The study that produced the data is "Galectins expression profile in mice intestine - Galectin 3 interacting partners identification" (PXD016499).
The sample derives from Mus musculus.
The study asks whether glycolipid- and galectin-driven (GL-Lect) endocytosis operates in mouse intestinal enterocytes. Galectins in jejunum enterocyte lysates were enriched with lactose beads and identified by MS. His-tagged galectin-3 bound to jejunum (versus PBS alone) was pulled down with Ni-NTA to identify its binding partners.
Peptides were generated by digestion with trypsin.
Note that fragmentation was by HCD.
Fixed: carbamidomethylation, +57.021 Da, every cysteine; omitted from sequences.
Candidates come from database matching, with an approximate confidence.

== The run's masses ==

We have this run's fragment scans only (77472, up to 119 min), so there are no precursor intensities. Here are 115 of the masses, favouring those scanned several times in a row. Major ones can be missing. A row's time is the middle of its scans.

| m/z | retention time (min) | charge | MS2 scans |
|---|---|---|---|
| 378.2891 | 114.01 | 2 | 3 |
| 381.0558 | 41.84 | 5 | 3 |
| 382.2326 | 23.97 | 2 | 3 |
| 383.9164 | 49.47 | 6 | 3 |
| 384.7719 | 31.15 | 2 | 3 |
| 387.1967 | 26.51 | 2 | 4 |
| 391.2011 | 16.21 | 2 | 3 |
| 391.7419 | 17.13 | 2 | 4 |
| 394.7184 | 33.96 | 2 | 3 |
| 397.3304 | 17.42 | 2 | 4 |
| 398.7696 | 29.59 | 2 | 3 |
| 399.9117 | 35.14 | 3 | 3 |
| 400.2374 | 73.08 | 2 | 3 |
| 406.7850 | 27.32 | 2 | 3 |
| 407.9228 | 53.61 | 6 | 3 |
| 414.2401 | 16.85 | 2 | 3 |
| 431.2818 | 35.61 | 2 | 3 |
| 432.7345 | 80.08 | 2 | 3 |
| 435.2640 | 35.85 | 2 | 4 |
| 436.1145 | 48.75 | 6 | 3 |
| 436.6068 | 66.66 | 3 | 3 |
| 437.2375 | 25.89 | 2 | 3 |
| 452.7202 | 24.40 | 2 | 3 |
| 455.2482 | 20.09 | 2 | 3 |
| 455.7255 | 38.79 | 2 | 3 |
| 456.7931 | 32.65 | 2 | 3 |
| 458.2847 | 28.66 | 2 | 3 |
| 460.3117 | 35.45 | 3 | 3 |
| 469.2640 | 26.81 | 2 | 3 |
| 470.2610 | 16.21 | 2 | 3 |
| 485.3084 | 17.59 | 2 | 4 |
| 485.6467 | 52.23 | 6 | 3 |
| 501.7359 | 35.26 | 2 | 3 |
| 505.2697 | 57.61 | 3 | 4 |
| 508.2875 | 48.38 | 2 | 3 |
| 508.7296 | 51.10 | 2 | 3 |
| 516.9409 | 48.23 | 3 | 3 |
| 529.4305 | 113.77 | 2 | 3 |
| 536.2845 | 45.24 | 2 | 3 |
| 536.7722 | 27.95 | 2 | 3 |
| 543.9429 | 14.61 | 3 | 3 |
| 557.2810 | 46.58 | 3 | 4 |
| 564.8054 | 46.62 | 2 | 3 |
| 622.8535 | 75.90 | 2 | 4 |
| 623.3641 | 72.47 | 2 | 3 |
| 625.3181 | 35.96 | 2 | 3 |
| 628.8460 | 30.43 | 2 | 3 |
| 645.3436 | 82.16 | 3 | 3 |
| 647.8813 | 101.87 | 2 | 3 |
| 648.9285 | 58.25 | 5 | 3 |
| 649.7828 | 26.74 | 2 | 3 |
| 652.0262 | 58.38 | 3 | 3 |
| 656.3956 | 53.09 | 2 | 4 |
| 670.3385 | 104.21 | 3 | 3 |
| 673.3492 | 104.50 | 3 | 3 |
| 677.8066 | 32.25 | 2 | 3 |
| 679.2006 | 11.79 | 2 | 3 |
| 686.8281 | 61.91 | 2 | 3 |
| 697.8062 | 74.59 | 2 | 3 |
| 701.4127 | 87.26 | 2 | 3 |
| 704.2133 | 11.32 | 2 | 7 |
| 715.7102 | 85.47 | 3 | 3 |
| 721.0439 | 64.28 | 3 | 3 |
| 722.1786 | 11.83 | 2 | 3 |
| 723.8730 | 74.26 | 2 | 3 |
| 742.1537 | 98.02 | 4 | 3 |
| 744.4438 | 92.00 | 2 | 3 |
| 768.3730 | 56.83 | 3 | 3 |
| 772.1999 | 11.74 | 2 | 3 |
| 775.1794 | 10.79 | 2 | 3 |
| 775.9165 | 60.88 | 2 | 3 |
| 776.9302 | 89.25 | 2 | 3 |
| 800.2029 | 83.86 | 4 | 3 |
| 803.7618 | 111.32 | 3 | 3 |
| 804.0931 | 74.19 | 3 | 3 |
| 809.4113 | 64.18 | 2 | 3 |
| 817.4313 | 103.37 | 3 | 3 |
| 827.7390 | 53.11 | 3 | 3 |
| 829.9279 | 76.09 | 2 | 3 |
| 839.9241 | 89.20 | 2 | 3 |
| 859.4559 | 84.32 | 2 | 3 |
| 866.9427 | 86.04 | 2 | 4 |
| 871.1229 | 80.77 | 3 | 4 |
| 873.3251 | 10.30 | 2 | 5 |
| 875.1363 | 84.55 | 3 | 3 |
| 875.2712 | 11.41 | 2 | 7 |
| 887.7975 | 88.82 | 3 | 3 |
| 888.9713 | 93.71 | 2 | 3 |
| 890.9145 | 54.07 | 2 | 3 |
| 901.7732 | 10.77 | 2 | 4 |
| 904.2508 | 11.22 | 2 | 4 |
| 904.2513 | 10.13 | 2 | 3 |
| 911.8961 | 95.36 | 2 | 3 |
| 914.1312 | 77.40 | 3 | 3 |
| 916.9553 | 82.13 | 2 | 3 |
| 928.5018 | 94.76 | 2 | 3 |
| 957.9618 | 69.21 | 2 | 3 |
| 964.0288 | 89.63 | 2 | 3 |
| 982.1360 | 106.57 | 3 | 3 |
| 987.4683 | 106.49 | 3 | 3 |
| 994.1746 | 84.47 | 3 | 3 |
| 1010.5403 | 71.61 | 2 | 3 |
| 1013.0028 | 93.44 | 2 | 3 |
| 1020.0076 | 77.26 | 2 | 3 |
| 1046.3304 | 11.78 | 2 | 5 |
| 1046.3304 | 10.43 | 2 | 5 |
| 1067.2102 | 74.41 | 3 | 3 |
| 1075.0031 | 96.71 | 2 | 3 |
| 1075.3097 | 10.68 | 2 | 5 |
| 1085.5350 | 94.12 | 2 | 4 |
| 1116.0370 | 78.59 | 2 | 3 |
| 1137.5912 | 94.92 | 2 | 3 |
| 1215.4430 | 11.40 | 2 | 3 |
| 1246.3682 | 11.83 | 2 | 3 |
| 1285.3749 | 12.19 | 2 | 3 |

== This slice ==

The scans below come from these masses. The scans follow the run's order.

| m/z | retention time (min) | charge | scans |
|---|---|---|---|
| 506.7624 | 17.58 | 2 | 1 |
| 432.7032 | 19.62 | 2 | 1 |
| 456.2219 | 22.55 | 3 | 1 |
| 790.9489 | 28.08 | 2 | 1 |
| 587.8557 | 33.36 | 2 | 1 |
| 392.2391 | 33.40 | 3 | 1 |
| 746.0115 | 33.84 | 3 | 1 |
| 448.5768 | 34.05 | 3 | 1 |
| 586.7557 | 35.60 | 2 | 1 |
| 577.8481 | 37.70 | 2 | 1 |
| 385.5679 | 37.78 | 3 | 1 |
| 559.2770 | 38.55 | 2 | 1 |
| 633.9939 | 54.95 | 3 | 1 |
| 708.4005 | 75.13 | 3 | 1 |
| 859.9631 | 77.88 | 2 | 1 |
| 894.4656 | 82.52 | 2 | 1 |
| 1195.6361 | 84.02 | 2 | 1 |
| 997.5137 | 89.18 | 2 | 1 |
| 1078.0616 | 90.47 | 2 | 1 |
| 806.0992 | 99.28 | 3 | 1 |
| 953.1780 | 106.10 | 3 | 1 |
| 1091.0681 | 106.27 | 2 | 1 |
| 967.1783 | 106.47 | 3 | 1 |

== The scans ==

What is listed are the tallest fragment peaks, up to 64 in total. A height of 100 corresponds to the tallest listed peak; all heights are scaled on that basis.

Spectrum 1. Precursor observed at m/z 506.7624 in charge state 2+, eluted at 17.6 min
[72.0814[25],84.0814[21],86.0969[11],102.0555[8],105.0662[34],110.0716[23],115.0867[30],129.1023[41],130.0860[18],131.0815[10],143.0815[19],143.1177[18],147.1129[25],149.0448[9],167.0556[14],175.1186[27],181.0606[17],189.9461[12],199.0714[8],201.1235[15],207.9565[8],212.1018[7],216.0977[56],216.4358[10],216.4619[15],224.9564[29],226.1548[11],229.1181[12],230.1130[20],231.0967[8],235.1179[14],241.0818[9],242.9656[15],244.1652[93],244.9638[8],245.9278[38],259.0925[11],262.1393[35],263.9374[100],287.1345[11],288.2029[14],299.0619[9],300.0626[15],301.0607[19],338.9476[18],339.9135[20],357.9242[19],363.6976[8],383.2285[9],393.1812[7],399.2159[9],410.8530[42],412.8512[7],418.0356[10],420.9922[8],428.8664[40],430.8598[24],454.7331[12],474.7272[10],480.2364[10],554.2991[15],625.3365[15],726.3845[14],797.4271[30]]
Peak identities:
175.1186 → y1 +R
288.2029 → y2 +L
554.2991 → y4 +HE
625.3365 → y5 +A
726.3845 → y6 +T
363.6976 → y6^2
797.4271 → y7 +A
399.2159 → y7^2
216.0977 → b2 +SQ
287.1345 → b3 +A
454.7331 → y8-NH3^2
199.0714 → b2-NH3
86.0969 → immonium L/I
102.0555 → immonium E
110.0716 → immonium H
Proposed peptide: SQATAHELR
Est. probability: 0.99

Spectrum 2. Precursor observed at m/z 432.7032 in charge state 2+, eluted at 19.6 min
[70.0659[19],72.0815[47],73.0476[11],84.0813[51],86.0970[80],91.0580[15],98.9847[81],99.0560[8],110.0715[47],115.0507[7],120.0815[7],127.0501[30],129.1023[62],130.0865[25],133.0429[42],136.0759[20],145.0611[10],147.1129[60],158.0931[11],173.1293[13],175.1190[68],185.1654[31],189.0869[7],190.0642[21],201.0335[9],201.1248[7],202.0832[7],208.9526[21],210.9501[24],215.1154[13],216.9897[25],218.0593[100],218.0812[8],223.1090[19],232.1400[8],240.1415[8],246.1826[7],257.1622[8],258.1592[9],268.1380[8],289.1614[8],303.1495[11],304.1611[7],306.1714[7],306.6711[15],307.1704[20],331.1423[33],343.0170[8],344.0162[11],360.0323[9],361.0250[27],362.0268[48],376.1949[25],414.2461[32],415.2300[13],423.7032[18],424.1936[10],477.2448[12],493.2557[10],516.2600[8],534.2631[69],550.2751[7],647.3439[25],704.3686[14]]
Peak identities:
175.1190 → y1 +R
289.1614 → y2 +N
376.1949 → y3 +S
477.2448 → y4 +T
534.2631 → y5 +G
647.3439 → y6 +L
704.3686 → y7 +G
218.0593 → b2 +CG
331.1423 → b3 +L
158.0931 → y1-NH3
133.0429 → a1
190.0642 → a2
303.1495 → a3
423.7032 → parent-H2O^2
424.1936 → parent-NH3^2
86.0970 → immonium L/I
Proposed peptide: CGLGTSNR
Est. probability: 0.99

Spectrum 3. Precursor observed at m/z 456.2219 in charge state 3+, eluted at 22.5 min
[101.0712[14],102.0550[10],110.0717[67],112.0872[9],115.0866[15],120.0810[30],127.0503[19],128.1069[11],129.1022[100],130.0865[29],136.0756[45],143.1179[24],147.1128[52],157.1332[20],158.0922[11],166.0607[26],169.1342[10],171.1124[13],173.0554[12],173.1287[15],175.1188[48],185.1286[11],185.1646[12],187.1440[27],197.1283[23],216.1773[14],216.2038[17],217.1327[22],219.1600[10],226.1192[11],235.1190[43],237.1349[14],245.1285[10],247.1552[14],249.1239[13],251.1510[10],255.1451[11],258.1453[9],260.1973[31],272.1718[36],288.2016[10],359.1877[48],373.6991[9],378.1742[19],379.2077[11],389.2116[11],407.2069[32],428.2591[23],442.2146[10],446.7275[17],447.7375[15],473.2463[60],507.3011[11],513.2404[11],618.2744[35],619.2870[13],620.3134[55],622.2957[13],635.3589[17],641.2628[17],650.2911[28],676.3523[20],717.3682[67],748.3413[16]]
Peak identities:
175.1188 → y1 +R
272.1718 → y2 +P
473.2463 → y4 +SN
620.3134 → y5 +F
717.3682 → y6 +P
359.1877 → y6^2
173.0554 → b2 +GD
650.2911 → b6
158.0922 → y1-NH3
255.1451 → y2-NH3
622.2957 → a6
110.0717 → immonium H
112.0872 → immonium R-NH3
120.0810 → immonium F
Proposed peptide: GDDKPHPFSNPR
Est. probability: 0.99

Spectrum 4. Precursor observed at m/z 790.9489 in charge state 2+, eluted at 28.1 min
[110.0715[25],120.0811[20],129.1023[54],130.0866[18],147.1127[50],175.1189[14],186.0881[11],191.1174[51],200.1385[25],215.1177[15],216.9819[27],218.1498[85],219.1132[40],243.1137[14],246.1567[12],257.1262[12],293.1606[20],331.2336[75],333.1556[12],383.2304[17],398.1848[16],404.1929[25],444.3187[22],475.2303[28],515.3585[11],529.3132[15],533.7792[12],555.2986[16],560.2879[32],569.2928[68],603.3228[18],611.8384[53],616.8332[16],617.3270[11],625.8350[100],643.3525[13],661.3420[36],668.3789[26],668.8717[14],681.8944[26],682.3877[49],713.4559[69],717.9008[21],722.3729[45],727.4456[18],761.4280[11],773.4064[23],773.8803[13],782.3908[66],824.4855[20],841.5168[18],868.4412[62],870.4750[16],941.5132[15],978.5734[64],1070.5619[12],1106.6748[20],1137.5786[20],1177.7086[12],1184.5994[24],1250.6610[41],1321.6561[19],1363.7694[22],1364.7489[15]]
Peak identities:
147.1127 → y1 +K
218.1498 → y2 +A
331.2336 → y3 +I
444.3187 → y4 +I
515.3585 → y5 +A
713.4559 → y7 +PT
841.5168 → y8 +Q
978.5734 → y9 +H
1106.6748 → y10 +K
1177.7086 → y11 +A
681.8944 → y13^2 +GQ
219.1132 → b2 +AF
404.1929 → b4 +GQ
475.2303 → b5 +A
603.3228 → b6 +K
868.4412 → b8 +HQ
533.7792 → b10^2 +PT
1137.5786 → b11 +A
569.2928 → b11^2
1250.6610 → b12 +I
625.8350 → b12^2
717.9008 → b14^2 +IA
129.1023 → y1-H2O
130.0866 → y1-NH3
200.1385 → y2-H2O
824.4855 → y8-NH3
722.3729 → b7-H2O
560.2879 → b11-H2O^2
616.8332 → b12-H2O^2
617.3270 → b12-NH3^2
191.1174 → a2
186.0881 → GQ internal
257.1262 → GQA internal
333.1556 → FGQ internal
383.2304 → PTAI internal
110.0715 → immonium H
120.0811 → immonium F
Proposed peptide: AFGQAKHQPTAIIAK
Est. probability: 0.99

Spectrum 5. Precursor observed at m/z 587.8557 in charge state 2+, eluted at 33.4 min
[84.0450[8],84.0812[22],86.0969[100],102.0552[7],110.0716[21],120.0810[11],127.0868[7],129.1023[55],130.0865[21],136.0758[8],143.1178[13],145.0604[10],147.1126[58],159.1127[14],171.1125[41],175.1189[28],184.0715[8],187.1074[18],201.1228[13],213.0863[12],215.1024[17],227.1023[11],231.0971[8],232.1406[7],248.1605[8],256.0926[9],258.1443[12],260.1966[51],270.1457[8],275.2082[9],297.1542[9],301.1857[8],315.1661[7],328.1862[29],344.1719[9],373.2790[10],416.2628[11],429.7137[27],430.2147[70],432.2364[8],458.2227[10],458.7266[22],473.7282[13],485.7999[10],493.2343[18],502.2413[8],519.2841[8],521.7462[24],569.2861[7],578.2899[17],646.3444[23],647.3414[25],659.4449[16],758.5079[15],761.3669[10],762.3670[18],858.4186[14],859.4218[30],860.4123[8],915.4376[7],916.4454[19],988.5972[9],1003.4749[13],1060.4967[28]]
Peak identities:
147.1126 → y1 +K
275.2082 → y2 +K
659.4449 → y6
758.5079 → y7 +V
988.5972 → y9 +TE
187.1074 → b2 +VS
129.1023 → y1-H2O
130.0865 → y1-NH3
485.7999 → y9-H2O^2
270.1457 → b3-H2O
159.1127 → a2
84.0450 → immonium E-H2O
84.0812 → immonium K-NH3
86.0969 → immonium L/I
102.0552 → immonium E
Proposed peptide: VSTEVTLAVKK
Est. probability: 0.99
Looks chimeric with: LGSGPDGAEEIK, charge 2, m/z 586.79; its peaks: b2 171.1125, b3 258.1443, y2 260.1966, b4 315.1661, y6 646.3444, y7 761.3669, y8 858.4186, y9 915.4376

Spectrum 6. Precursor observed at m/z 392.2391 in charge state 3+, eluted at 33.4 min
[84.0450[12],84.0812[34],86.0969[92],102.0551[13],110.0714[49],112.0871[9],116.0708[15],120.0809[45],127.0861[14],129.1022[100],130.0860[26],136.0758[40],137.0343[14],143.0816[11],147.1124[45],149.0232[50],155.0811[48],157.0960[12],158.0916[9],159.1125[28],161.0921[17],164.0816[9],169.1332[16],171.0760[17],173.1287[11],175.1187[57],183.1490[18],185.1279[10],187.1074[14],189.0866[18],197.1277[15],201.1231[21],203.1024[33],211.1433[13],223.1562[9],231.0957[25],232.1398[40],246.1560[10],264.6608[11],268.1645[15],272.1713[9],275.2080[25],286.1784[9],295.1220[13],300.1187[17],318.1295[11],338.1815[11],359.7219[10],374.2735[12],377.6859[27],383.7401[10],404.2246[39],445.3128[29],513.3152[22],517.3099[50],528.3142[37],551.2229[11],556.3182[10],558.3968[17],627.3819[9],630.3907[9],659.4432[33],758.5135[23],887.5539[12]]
The same neutral mass as scan 5, in a different charge state and at about the same time. Shared peaks include that scan's b2, y1, y2, y6 and y7.
Peak identities:
147.1124 → y1 +K
275.2080 → y2 +K
374.2735 → y3 +V
445.3128 → y4 +A
558.3968 → y5 +L
659.4432 → y6 +T
758.5135 → y7 +V
887.5539 → y8 +E
187.1074 → b2 +VS
129.1022 → y1-H2O
130.0860 → y1-NH3
159.1125 → a2
300.1187 → STE-H2O internal
318.1295 → STE internal
84.0450 → immonium E-H2O
84.0812 → immonium K-NH3
86.0969 → immonium L/I
102.0551 → immonium E
Proposed peptide: VSTEVTLAVKK
Est. probability: 0.99

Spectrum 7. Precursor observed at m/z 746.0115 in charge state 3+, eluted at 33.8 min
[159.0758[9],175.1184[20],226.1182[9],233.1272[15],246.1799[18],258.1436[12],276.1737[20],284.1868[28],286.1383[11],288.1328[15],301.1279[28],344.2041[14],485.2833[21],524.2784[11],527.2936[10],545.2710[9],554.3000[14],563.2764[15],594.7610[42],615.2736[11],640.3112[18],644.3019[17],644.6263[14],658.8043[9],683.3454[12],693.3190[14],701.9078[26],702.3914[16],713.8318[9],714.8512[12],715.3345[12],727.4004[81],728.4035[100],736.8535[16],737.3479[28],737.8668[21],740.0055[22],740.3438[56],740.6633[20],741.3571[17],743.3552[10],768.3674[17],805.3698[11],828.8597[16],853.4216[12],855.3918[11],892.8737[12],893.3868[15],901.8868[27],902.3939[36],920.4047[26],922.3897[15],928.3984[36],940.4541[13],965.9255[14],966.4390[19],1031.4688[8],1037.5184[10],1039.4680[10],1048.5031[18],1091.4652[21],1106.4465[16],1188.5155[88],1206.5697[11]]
Peak identities:
246.1799 → y2 +VK
640.3112 → y5 +SCF
768.3674 → y6 +Q
928.3984 → y7 +C
1091.4652 → y8 +Y
1188.5155 → y9 +P
594.7610 → y9^2
658.8043 → y10^2 +K
901.8868 → y14^2
965.9255 → y15^2 +K
1039.4680 → y16^2 +F
693.3190 → y16^3
159.0758 → b2 +GT
563.2764 → b5 +FKE
805.3698 → b7 +QN
920.4047 → b8 +D
1048.5031 → b9 +K
922.3897 → b15^2
828.8597 → y13-NH3^2
892.8737 → y14-H2O^2
893.3868 → y14-NH3^2
288.1328 → b3-H2O
545.2710 → b5-H2O
902.3939 → b8-H2O
1031.4688 → b9-NH3
740.0055 → parent-H2O^3
740.3438 → parent-NH3^3
258.1436 → KE internal
Proposed peptide: GTFKEQNDKPYCQSCFVK
Est. probability: 0.99

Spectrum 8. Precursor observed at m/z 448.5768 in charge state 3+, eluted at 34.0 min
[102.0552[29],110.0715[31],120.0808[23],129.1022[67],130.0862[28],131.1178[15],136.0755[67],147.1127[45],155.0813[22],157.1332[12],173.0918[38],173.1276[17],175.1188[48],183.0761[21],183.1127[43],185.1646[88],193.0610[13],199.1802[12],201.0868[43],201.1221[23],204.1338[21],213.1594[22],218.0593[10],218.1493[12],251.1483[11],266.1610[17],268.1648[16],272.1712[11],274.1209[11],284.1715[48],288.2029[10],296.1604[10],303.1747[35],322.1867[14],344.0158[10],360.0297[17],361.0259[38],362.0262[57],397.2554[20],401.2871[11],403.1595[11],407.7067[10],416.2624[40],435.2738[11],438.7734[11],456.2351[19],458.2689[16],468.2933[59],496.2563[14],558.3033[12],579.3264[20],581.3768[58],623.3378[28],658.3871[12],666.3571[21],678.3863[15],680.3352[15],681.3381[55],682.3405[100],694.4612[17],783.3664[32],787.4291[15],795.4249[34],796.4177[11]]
Peak identities:
175.1188 → y1 +R
288.2029 → y2 +L
401.2871 → y3 +L
658.3871 → y5 +QE
787.4291 → y6 +E
458.2689 → y7^2 +K
558.3033 → y9^2 +AE
102.0552 → a1
201.1221 → a2
Proposed peptide: EVAEKEQELLR
Est. probability: 0.90

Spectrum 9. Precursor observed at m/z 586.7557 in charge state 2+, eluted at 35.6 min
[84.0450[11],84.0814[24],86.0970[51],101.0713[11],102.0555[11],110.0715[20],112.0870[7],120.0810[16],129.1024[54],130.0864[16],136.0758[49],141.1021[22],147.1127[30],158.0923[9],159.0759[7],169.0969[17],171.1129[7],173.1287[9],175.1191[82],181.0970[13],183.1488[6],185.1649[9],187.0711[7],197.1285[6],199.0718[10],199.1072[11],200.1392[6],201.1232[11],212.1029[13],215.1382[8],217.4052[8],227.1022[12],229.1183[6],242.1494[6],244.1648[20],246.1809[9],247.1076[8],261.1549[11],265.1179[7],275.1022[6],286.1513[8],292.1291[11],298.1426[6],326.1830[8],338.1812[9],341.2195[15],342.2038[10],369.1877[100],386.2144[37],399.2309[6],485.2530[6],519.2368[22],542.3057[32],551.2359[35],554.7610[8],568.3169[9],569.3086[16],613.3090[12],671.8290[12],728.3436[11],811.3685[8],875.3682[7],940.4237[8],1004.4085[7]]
Peak identities:
175.1191 → y1 +R
338.1812 → y2 +Y
485.2530 → y3 +F
613.3090 → y4 +Q
728.3436 → y5 +D
875.3682 → y6 +M(+15.99)
1004.4085 → y7 +E
551.2359 → y8^2 +P
169.0969 → b2 +AP
298.1426 → b3 +E
158.0923 → y1-NH3
811.3685 → y6-CH4SO
519.2368 → y8-CH4SO^2
141.1021 → a2
84.0450 → immonium E-H2O
101.0713 → immonium Q
102.0555 → immonium E
112.0870 → immonium R-NH3
120.0810 → immonium F
136.0758 → immonium Y
Proposed peptide: APEM(+15.99)DQFYR
Est. probability: 0.99

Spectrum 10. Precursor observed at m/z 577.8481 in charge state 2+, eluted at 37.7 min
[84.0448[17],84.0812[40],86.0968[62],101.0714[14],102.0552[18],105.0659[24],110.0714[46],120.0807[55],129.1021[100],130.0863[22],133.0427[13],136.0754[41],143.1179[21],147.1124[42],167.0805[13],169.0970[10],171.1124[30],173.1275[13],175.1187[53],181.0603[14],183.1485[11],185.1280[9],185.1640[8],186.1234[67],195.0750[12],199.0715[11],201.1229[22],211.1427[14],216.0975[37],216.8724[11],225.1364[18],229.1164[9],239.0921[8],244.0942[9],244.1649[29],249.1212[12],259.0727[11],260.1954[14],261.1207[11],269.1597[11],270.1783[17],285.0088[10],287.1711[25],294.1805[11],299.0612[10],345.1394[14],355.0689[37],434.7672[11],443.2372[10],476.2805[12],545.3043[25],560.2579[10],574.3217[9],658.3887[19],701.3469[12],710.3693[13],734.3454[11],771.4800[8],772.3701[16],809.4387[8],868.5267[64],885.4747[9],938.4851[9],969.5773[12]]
Peak identities:
175.1187 → y1 +R
545.3043 → y5
658.3887 → y6 +I
771.4800 → y7 +L
868.5267 → y8 +P
434.7672 → y8^2
969.5773 → y9 +T
186.1234 → b2 +GK
287.1711 → b3 +T
476.2805 → y9-H2O^2
169.0970 → b2-NH3
269.1597 → b3-H2O
84.0448 → immonium E-H2O
84.0812 → immonium K-NH3
86.0968 → immonium L/I
102.0552 → immonium E
Proposed peptide: GKTPLIAAVER
Est. probability: 0.99

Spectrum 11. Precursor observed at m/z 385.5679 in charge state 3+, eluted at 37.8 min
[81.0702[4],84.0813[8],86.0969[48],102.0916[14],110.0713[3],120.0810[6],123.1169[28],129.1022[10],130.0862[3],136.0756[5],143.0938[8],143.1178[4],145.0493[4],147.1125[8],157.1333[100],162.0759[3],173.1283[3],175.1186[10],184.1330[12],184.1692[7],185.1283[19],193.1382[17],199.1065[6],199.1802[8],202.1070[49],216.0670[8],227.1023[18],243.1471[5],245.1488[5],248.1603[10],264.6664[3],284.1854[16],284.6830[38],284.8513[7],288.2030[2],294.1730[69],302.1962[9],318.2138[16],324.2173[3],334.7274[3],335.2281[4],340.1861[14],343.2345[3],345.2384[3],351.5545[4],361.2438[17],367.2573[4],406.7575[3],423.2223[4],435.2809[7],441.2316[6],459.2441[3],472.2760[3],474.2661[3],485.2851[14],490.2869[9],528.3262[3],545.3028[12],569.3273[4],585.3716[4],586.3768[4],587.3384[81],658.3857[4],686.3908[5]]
Same neutral mass as scan 10, at another charge and at about the same time. The peaks in common include scan 10's y1, y5 and y6.
Peak identities:
175.1186 → y1 +R
474.2661 → y4 +AVE
545.3028 → y5 +A
658.3857 → y6 +I
485.2851 → y9^2 +TPL
84.0813 → immonium K-NH3
86.0969 → immonium L/I
Proposed peptide: GKTPLIAAVER
Est. probability: 0.90

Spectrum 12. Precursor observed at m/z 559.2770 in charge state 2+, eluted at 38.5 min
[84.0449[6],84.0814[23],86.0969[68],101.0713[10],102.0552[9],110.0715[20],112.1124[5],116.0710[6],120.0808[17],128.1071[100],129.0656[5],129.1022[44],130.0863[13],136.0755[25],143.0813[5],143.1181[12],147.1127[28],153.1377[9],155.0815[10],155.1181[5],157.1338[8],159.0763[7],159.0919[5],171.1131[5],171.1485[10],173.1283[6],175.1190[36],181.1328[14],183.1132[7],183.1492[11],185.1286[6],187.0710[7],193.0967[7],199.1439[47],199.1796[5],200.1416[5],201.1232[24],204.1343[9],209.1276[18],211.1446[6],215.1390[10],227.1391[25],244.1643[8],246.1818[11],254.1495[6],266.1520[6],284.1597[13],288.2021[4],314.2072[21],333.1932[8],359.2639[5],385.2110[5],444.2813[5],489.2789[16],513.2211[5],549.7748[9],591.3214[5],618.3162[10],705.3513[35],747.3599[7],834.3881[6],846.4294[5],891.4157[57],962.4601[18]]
Peak identities:
175.1190 → y1 +R
288.2021 → y2 +L
489.2789 → y4 +SN
618.3162 → y5 +E
705.3513 → y6 +S
834.3881 → y7 +E
891.4157 → y8 +G
962.4601 → y9 +A
227.1391 → b2 +(+42.01)-LA
284.1597 → b3 +G
209.1276 → b2-H2O
266.1520 → b3-H2O
128.1071 → a1
199.1439 → a2
101.0713 → AG-CO internal
129.0656 → AG internal
159.0763 → GE-CO internal
187.0710 → GE internal
84.0449 → immonium E-H2O
86.0969 → immonium L/I
102.0552 → immonium E
Proposed peptide: (+42.01)-LAGESESNLR
Est. probability: 0.80

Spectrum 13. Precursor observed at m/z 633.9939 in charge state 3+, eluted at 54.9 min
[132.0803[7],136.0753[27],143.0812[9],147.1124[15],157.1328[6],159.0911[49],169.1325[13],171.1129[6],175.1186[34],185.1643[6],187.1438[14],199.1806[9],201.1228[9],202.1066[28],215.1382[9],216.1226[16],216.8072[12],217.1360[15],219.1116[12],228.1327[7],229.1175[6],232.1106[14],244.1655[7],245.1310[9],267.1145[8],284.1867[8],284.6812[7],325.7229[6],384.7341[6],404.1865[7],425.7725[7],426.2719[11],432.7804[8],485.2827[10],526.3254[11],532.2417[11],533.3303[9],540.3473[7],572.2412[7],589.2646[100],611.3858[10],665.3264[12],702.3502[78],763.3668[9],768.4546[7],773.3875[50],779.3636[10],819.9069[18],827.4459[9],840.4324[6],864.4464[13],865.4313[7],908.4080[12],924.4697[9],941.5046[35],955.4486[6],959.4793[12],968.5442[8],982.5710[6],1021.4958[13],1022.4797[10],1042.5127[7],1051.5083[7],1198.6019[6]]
Peak identities:
175.1186 → y1 +R
404.1865 → y3 +ND
532.2417 → y4 +Q
589.2646 → y5 +G
702.3502 → y6 +L
773.3875 → y7 +A
959.4793 → y8 +W
540.3473 → b5
611.3858 → b6 +A
827.4459 → b8 +SE
941.5046 → b9 +N
1198.6019 → b11 +WA
572.2412 → y5-NH3
924.4697 → b9-NH3
171.1129 → GL internal
159.0911 → immonium W
Proposed peptide: KQGLLASENWALGQNDR
Est. probability: 0.99

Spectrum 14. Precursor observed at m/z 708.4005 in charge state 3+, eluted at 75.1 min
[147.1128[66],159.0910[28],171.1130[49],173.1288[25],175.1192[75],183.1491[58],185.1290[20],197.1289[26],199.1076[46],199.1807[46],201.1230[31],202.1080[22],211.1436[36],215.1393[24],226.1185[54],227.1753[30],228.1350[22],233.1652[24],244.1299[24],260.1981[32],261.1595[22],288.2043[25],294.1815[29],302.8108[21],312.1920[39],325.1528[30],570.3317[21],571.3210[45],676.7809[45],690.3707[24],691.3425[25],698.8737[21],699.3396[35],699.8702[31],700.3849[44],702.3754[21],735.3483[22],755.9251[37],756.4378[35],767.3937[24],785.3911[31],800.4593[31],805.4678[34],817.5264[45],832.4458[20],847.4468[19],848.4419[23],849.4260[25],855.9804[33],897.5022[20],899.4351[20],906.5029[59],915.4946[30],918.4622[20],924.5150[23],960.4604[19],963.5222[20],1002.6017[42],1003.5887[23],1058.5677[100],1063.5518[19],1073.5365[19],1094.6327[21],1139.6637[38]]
Peak identities:
147.1128 → y1 +K
260.1981 → y2 +I
817.5264 → y7
1002.6017 → y9 +GQ
1139.6637 → y10 +H
570.3317 → y10^2
755.9251 → y14^2
805.4678 → y15^2 +V
855.9804 → y16^2 +T
906.5029 → y17^2 +T
199.1076 → b2 +TP
312.1920 → b3 +L
700.3849 → b7
702.3754 → b14^2
897.5022 → y17-H2O^2
294.1815 → b3-H2O
171.1130 → a2
226.1185 → VSG-H2O internal
244.1299 → VSG internal
Proposed peptide: TPLTTVSGNIHGQPLSFLIK
Est. probability: 0.99

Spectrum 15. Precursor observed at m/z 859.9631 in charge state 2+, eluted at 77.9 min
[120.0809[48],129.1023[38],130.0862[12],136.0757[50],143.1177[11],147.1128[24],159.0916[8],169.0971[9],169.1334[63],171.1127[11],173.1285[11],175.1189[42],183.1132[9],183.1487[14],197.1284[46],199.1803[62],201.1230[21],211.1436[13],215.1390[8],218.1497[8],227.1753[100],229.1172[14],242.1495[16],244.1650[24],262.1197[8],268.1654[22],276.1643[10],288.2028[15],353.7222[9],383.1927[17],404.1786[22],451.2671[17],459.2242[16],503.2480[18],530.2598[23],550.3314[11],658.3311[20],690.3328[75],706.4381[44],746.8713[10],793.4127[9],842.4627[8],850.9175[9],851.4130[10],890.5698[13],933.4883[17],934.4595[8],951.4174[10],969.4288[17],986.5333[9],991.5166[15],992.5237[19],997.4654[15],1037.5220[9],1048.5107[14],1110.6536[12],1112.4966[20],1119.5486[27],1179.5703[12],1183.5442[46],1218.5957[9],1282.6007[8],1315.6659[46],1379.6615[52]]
Peak identities:
175.1189 → y1 +R
288.2028 → y2 +L
451.2671 → y3 +Y
550.3314 → y4 +V
793.4127 → y6 +NE
997.4654 → y8 +GM(+15.99)
1112.4966 → y9 +D
1183.5442 → y10 +A
1282.6007 → y11 +V
1379.6615 → y12 +P
690.3328 → y12^2
746.8713 → y13^2 +I
227.1753 → b2 +LL
1315.6659 → y12-CH4SO
658.3311 → y12-CH4SO^2
199.1803 → a2
268.1654 → PVA internal
383.1927 → PVAD internal
136.0757 → immonium Y
Proposed peptide: LLIPVADGM(+15.99)NEVYLR
Est. probability: 0.99

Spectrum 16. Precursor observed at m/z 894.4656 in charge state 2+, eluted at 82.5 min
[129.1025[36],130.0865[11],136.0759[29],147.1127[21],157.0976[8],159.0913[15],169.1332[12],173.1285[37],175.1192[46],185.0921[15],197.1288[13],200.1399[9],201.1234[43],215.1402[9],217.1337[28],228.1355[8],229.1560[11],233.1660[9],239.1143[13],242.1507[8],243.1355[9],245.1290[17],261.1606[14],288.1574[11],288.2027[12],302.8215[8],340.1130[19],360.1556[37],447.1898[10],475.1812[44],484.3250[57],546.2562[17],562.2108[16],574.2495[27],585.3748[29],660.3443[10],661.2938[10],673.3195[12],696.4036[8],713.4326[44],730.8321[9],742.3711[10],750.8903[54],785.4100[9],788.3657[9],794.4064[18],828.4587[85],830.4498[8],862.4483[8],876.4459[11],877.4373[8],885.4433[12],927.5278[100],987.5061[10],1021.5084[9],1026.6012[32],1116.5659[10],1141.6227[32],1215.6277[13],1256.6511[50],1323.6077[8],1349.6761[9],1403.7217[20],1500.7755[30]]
Peak identities:
175.1192 → y1 +R
288.2027 → y2 +I
484.3250 → y4 +PV
585.3748 → y5 +T
713.4326 → y6 +Q
828.4587 → y7 +D
927.5278 → y8 +V
1026.6012 → y9 +V
1141.6227 → y10 +D
1256.6511 → y11 +D
1403.7217 → y12 +F
1500.7755 → y13 +P
750.8903 → y13^2
794.4064 → y14^2 +S
201.1234 → b2 +SL
288.1574 → b3 +S
696.4036 → y6-NH3
742.3711 → y13-NH3^2
173.1285 → a2
157.0976 → SP-CO internal
169.1332 → PV-CO internal
185.0921 → SP internal
197.1288 → PV internal
217.1337 → PF-CO internal
245.1290 → PF internal
360.1556 → PFD internal
447.1898 → SPFD internal
475.1812 → PFDD internal
574.2495 → PFDDV internal
673.3195 → PFDDVV internal
Proposed peptide: SLSPFDDVVDQTPVIR
Est. probability: 0.99

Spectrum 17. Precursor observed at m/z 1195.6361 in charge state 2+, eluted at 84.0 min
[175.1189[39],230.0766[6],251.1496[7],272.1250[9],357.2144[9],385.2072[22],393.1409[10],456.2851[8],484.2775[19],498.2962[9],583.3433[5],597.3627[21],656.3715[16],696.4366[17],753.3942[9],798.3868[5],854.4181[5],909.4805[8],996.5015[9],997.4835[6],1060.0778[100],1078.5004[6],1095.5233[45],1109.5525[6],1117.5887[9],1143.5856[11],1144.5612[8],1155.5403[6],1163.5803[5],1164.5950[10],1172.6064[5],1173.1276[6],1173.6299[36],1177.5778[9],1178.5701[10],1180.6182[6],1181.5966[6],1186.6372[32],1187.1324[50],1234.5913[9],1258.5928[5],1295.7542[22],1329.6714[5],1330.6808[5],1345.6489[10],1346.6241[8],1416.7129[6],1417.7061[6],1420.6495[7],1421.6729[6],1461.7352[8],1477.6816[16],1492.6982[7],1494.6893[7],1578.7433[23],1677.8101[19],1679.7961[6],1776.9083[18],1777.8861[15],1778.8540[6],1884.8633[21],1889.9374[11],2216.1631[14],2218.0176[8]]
Peak identities:
175.1189 → y1 +R
854.4181 → y7
1095.5233 → y10 +PGS
798.3868 → y14^2
1060.0778 → y19^2
1117.5887 → y20^2 +D
272.1250 → b3 +VGD
385.2072 → b4 +L
484.2775 → b5 +V
597.3627 → b6 +I
696.4366 → b7 +V
1295.7542 → b12
2216.1631 → b21
1078.5004 → y10-NH3
1234.5913 → y11-NH3
1477.6816 → y13-NH3
1578.7433 → y14-NH3
1677.8101 → y15-NH3
1776.9083 → y16-NH3
1889.9374 → y17-NH3
357.2144 → a4
456.2851 → a5
1186.6372 → parent-H2O^2
1187.1324 → parent-NH3^2
Proposed peptide: VGDLVIVVTGWRPGSGYTNIMR
Est. probability: 0.90

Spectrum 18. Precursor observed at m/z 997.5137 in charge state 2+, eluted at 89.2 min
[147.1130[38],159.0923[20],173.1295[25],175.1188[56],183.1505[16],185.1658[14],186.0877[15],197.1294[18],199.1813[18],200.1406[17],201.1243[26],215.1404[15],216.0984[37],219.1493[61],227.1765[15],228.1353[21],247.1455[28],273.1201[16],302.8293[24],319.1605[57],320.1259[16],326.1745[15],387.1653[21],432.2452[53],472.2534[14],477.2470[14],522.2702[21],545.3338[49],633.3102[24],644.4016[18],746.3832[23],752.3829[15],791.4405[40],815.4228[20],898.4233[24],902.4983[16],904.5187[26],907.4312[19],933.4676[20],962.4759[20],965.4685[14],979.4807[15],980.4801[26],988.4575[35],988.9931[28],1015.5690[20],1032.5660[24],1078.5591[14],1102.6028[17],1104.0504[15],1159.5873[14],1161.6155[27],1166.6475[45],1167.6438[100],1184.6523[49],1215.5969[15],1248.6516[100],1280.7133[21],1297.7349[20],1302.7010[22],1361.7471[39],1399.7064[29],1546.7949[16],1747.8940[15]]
Peak identities:
147.1130 → y1 +K
319.1605 → y3 +GD
432.2452 → y4 +L
545.3338 → y5 +L
644.4016 → y6 +V
791.4405 → y7 +M(+15.99)
904.5187 → y8 +I
1032.5660 → y9 +Q
1161.6155 → y10 +E
1248.6516 → y11 +S
1361.7471 → y12 +I
1546.7949 → y14 +GQ
1747.8940 → y17 +GGS
247.1455 → b2 +FV
633.3102 → b7
746.3832 → b8 +I
962.4759 → b10 +SE
1015.5690 → y9-NH3
1184.6523 → y11-CH4SO
1297.7349 → y12-CH4SO
219.1493 → a2
988.9931 → parent-NH3^2
173.1295 → IS-CO internal
186.0877 → GQ internal
199.1813 → LL-CO internal
201.1243 → IS internal
227.1765 → LL internal
273.1201 → SGQ internal
Proposed peptide: FVGGSGQISEQIM(+15.99)VLLGDK
Est. probability: 0.99

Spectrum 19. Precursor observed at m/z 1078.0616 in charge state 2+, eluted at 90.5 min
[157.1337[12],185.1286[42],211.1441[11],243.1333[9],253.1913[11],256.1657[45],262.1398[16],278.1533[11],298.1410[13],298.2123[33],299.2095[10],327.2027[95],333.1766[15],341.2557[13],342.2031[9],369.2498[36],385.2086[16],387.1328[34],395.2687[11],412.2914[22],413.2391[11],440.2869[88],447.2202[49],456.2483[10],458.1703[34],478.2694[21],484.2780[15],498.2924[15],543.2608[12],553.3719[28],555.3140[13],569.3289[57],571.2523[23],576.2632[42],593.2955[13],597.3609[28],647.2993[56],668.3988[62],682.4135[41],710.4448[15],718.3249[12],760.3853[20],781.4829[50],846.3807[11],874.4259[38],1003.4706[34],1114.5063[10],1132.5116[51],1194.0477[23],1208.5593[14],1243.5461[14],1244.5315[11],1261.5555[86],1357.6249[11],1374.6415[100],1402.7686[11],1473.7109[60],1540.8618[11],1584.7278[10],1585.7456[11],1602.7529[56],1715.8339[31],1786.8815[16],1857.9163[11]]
Peak identities:
262.1398 → y2 +DK
333.1766 → y3 +A
447.2202 → y4 +N
576.2632 → y5 +E
647.2993 → y6 +A
760.3853 → y7 +L
874.4259 → y8 +N
1003.4706 → y9 +E
1132.5116 → y10 +E
1261.5555 → y11 +E
1374.6415 → y12 +L
1473.7109 → y13 +V
1602.7529 → y14 +E
1715.8339 → y15 +L
1786.8815 → y16 +A
1857.9163 → y17 +A
185.1286 → b2 +IA
298.2123 → b3 +I
369.2498 → b4 +A
440.2869 → b5 +A
553.3719 → b6 +L
682.4135 → b7 +E
781.4829 → b8 +V
1114.5063 → y10-H2O
1243.5461 → y11-H2O
1244.5315 → y11-NH3
1357.6249 → y12-NH3
1584.7278 → y14-H2O
157.1337 → a2
341.2557 → a4
412.2914 → a5
243.1333 → LE internal
256.1657 → AIA internal
327.2027 → AIAA internal
342.2031 → LEV internal
385.2086 → AALE internal
413.2391 → ALEV internal
Proposed peptide: IAIAALEVLEEENLAENADK
Est. probability: 0.99

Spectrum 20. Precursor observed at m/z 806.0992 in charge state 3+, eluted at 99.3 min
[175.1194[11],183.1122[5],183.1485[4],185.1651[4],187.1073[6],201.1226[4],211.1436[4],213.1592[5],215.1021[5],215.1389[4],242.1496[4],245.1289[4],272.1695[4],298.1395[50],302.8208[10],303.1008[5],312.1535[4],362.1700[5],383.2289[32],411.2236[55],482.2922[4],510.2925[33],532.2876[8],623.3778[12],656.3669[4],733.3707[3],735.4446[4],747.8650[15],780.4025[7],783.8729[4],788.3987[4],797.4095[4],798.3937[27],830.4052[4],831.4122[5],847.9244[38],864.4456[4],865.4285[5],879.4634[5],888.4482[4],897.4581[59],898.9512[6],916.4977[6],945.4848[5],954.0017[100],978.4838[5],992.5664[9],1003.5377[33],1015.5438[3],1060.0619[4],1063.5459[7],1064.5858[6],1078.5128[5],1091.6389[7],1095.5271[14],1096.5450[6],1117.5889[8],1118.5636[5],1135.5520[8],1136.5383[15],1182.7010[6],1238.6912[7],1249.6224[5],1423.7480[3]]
Relative to scan 17, the neutral mass is about 26.02 Da heavier. Recurring here: that scan's y1, y10, y14^2 and y20^2. Moved by the same mass: that scan's b3 to 298.1395, b4 to 411.2236, b5 to 510.2925, b6 to 623.3778.
Peak identities:
175.1194 → y1 +R
1095.5271 → y10
747.8650 → y13^2 +GWR
798.3937 → y14^2 +T
847.9244 → y15^2 +V
897.4581 → y16^2 +V
954.0017 → y17^2 +I
1003.5377 → y18^2 +V
1117.5889 → y20^2 +DL
183.1122 → b2 +(+26.02)-VG
298.1395 → b3 +D
411.2236 → b4 +L
510.2925 → b5 +V
623.3778 → b6 +I
1078.5128 → y10-NH3
888.4482 → y16-H2O^2
945.4848 → y17-NH3^2
383.2289 → a4
185.1651 → LV-CO internal
201.1226 → VT internal
213.1592 → LV internal
Proposed peptide: (+26.02)-VGDLVIVVTGWRPGSGYTNIMR
Est. probability: 0.85

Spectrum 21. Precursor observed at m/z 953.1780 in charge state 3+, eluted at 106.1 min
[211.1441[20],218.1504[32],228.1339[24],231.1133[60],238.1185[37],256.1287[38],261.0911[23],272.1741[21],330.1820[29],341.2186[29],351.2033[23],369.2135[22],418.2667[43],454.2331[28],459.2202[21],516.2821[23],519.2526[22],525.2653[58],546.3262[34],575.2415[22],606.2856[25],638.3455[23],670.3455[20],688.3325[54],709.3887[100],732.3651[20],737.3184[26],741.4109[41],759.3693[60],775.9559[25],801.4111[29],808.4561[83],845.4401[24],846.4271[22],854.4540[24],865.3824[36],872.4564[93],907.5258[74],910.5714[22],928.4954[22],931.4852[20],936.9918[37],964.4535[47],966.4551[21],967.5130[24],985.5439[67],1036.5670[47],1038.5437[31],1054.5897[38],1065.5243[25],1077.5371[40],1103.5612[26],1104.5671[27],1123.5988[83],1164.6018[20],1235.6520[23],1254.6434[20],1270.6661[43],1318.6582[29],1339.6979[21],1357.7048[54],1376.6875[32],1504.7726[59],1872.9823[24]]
Peak identities:
218.1504 → y2 +AK
418.2667 → y4 +TV
546.3262 → y5 +Q
709.3887 → y6 +Y
808.4561 → y7 +V
907.5258 → y8 +V
1036.5670 → y9 +E
1123.5988 → y10 +S
1270.6661 → y11 +F
1357.7048 → y12 +S
1504.7726 → y13 +F
1872.9823 → y17
936.9918 → y17^2
688.3325 → b7
759.3693 → b8 +A
872.4564 → b9 +L
985.5439 → b10 +L
1339.6979 → y12-H2O
670.3455 → y12-H2O^2
854.4540 → b9-H2O
211.1441 → LP internal
228.1339 → GVA internal
238.1185 → PGT-H2O internal
256.1287 → PGT internal
261.0911 → ME internal
341.2186 → GVAL internal
369.2135 → LPGT internal
516.2821 → PGTIF internal
Proposed peptide: AIMESGVALLPGTIFSFSEVVYQTVAK
Est. probability: 0.99

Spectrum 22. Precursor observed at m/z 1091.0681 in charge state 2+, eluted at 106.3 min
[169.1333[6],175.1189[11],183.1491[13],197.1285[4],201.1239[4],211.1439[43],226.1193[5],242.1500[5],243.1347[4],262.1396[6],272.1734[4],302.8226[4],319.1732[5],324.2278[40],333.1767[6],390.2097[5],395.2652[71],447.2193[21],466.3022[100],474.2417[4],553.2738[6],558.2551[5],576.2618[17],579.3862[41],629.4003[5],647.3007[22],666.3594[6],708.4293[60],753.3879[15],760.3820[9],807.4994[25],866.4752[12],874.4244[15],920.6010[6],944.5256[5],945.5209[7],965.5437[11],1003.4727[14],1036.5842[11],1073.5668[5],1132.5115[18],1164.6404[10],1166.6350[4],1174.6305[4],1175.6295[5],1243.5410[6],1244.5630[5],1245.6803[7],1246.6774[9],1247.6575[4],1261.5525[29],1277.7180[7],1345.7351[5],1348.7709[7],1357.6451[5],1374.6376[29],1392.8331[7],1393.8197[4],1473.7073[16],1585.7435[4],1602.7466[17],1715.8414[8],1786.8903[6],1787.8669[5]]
Relative to scan 19, this peptide measures about 26.01 Da heavier. Recurring here: scan 19's y8, y9, y10, y11, y12, y13, y14 and y15. Moved by the same mass: that scan's b2 to 211.1439, b3 to 324.2278, b4 to 395.2652, b5 to 466.3022, b6 to 579.3862.
Peak identities:
262.1396 → y2 +DK
333.1767 → y3 +A
447.2193 → y4 +N
576.2618 → y5 +E
647.3007 → y6 +A
760.3820 → y7 +L
874.4244 → y8 +N
1003.4727 → y9 +E
1132.5115 → y10 +E
1261.5525 → y11 +E
1374.6376 → y12 +L
1473.7073 → y13 +V
1602.7466 → y14 +E
1715.8414 → y15 +L
211.1439 → b2 +(+26.02)-IA
324.2278 → b3 +I
395.2652 → b4 +A
466.3022 → b5 +A
579.3862 → b6 +L
708.4293 → b7 +E
807.4994 → b8 +V
558.2551 → y5-H2O
1243.5410 → y11-H2O
183.1491 → a2
243.1347 → LE internal
Proposed peptide: (+26.02)-IAIAALEVLEEENLAENADK
Est. probability: 0.90

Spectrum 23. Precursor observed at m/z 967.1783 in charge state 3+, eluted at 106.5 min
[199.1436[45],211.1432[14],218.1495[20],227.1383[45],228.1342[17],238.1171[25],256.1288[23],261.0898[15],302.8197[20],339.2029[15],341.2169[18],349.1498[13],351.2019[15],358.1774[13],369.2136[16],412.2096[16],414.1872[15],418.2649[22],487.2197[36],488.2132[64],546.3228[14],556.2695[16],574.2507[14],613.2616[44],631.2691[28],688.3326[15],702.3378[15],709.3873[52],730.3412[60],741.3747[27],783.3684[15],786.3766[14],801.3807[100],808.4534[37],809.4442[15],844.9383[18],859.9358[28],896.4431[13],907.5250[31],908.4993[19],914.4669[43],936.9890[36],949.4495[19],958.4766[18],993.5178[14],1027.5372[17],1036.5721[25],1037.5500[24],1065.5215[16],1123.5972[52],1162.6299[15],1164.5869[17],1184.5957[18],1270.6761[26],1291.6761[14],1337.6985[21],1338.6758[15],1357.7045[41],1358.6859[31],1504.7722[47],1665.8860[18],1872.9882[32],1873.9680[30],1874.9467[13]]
Compared with scan 21, the neutral mass is about 42.00 Da heavier. Recurring here: that scan's y8, y9, y10, y11, y12, y13, y17 and y17^2. Shifted by that mass: scan 21's b7 to 730.3412, b8 to 801.3807, b9 to 914.4669, b10 to 1027.5372.
Peak identities:
218.1495 → y2 +AK
418.2649 → y4 +TV
546.3228 → y5 +Q
709.3873 → y6 +Y
808.4534 → y7 +V
907.5250 → y8 +V
1036.5721 → y9 +E
1123.5972 → y10 +S
1270.6761 → y11 +F
1357.7045 → y12 +S
1504.7722 → y13 +F
809.4442 → y14^2 +I
1872.9882 → y17 +PGT
936.9890 → y17^2
993.5178 → y18^2 +L
227.1383 → b2 +(+42.01)-AI
358.1774 → b3 +M
487.2197 → b4 +E
574.2507 → b5 +S
631.2691 → b6 +G
730.3412 → b7 +V
801.3807 → b8 +A
914.4669 → b9 +L
1027.5372 → b10 +L
613.2616 → b6-H2O
783.3684 → b8-H2O
896.4431 → b9-H2O
199.1436 → a2
211.1432 → LP internal
228.1342 → GVA internal
238.1171 → PGT-H2O internal
256.1288 → PGT internal
261.0898 → ME internal
341.2169 → GVAL internal
369.2136 → LPGT internal
Proposed peptide: (+42.01)-AIMESGVALLPGTIFSFSEVVYQTVAK
Est. probability: 0.90

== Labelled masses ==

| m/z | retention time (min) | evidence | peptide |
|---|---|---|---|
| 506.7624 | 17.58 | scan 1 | SQATAHELR |
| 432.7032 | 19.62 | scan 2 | CGLGTSNR |
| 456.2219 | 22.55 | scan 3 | GDDKPHPFSNPR |
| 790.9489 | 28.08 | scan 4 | AFGQAKHQPTAIIAK |
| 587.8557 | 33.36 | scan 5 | VSTEVTLAVKK |
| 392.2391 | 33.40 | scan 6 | VSTEVTLAVKK |
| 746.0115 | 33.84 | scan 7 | GTFKEQNDKPYCQSCFVK |
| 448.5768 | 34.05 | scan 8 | EVAEKEQELLR |
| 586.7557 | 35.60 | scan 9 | APEM(+15.99)DQFYR |
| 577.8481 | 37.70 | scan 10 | GKTPLIAAVER |
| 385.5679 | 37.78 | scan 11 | GKTPLIAAVER |
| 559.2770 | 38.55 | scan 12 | (+42.01)-LAGESESNLR (uncertain) |
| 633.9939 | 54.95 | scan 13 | KQGLLASENWALGQNDR |
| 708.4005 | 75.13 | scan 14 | TPLTTVSGNIHGQPLSFLIK |
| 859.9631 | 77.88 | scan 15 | LLIPVADGM(+15.99)NEVYLR |
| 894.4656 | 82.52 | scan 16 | SLSPFDDVVDQTPVIR |
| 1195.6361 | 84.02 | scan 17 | VGDLVIVVTGWRPGSGYTNIMR |
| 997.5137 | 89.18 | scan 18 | FVGGSGQISEQIM(+15.99)VLLGDK |
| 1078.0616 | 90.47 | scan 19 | IAIAALEVLEEENLAENADK |
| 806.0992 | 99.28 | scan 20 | (+26.02)-VGDLVIVVTGWRPGSGYTNIMR |
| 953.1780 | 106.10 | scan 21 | AIMESGVALLPGTIFSFSEVVYQTVAK |
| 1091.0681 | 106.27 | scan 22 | (+26.02)-IAIAALEVLEEENLAENADK |
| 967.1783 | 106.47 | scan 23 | (+42.01)-AIMESGVALLPGTIFSFSEVVYQTVAK |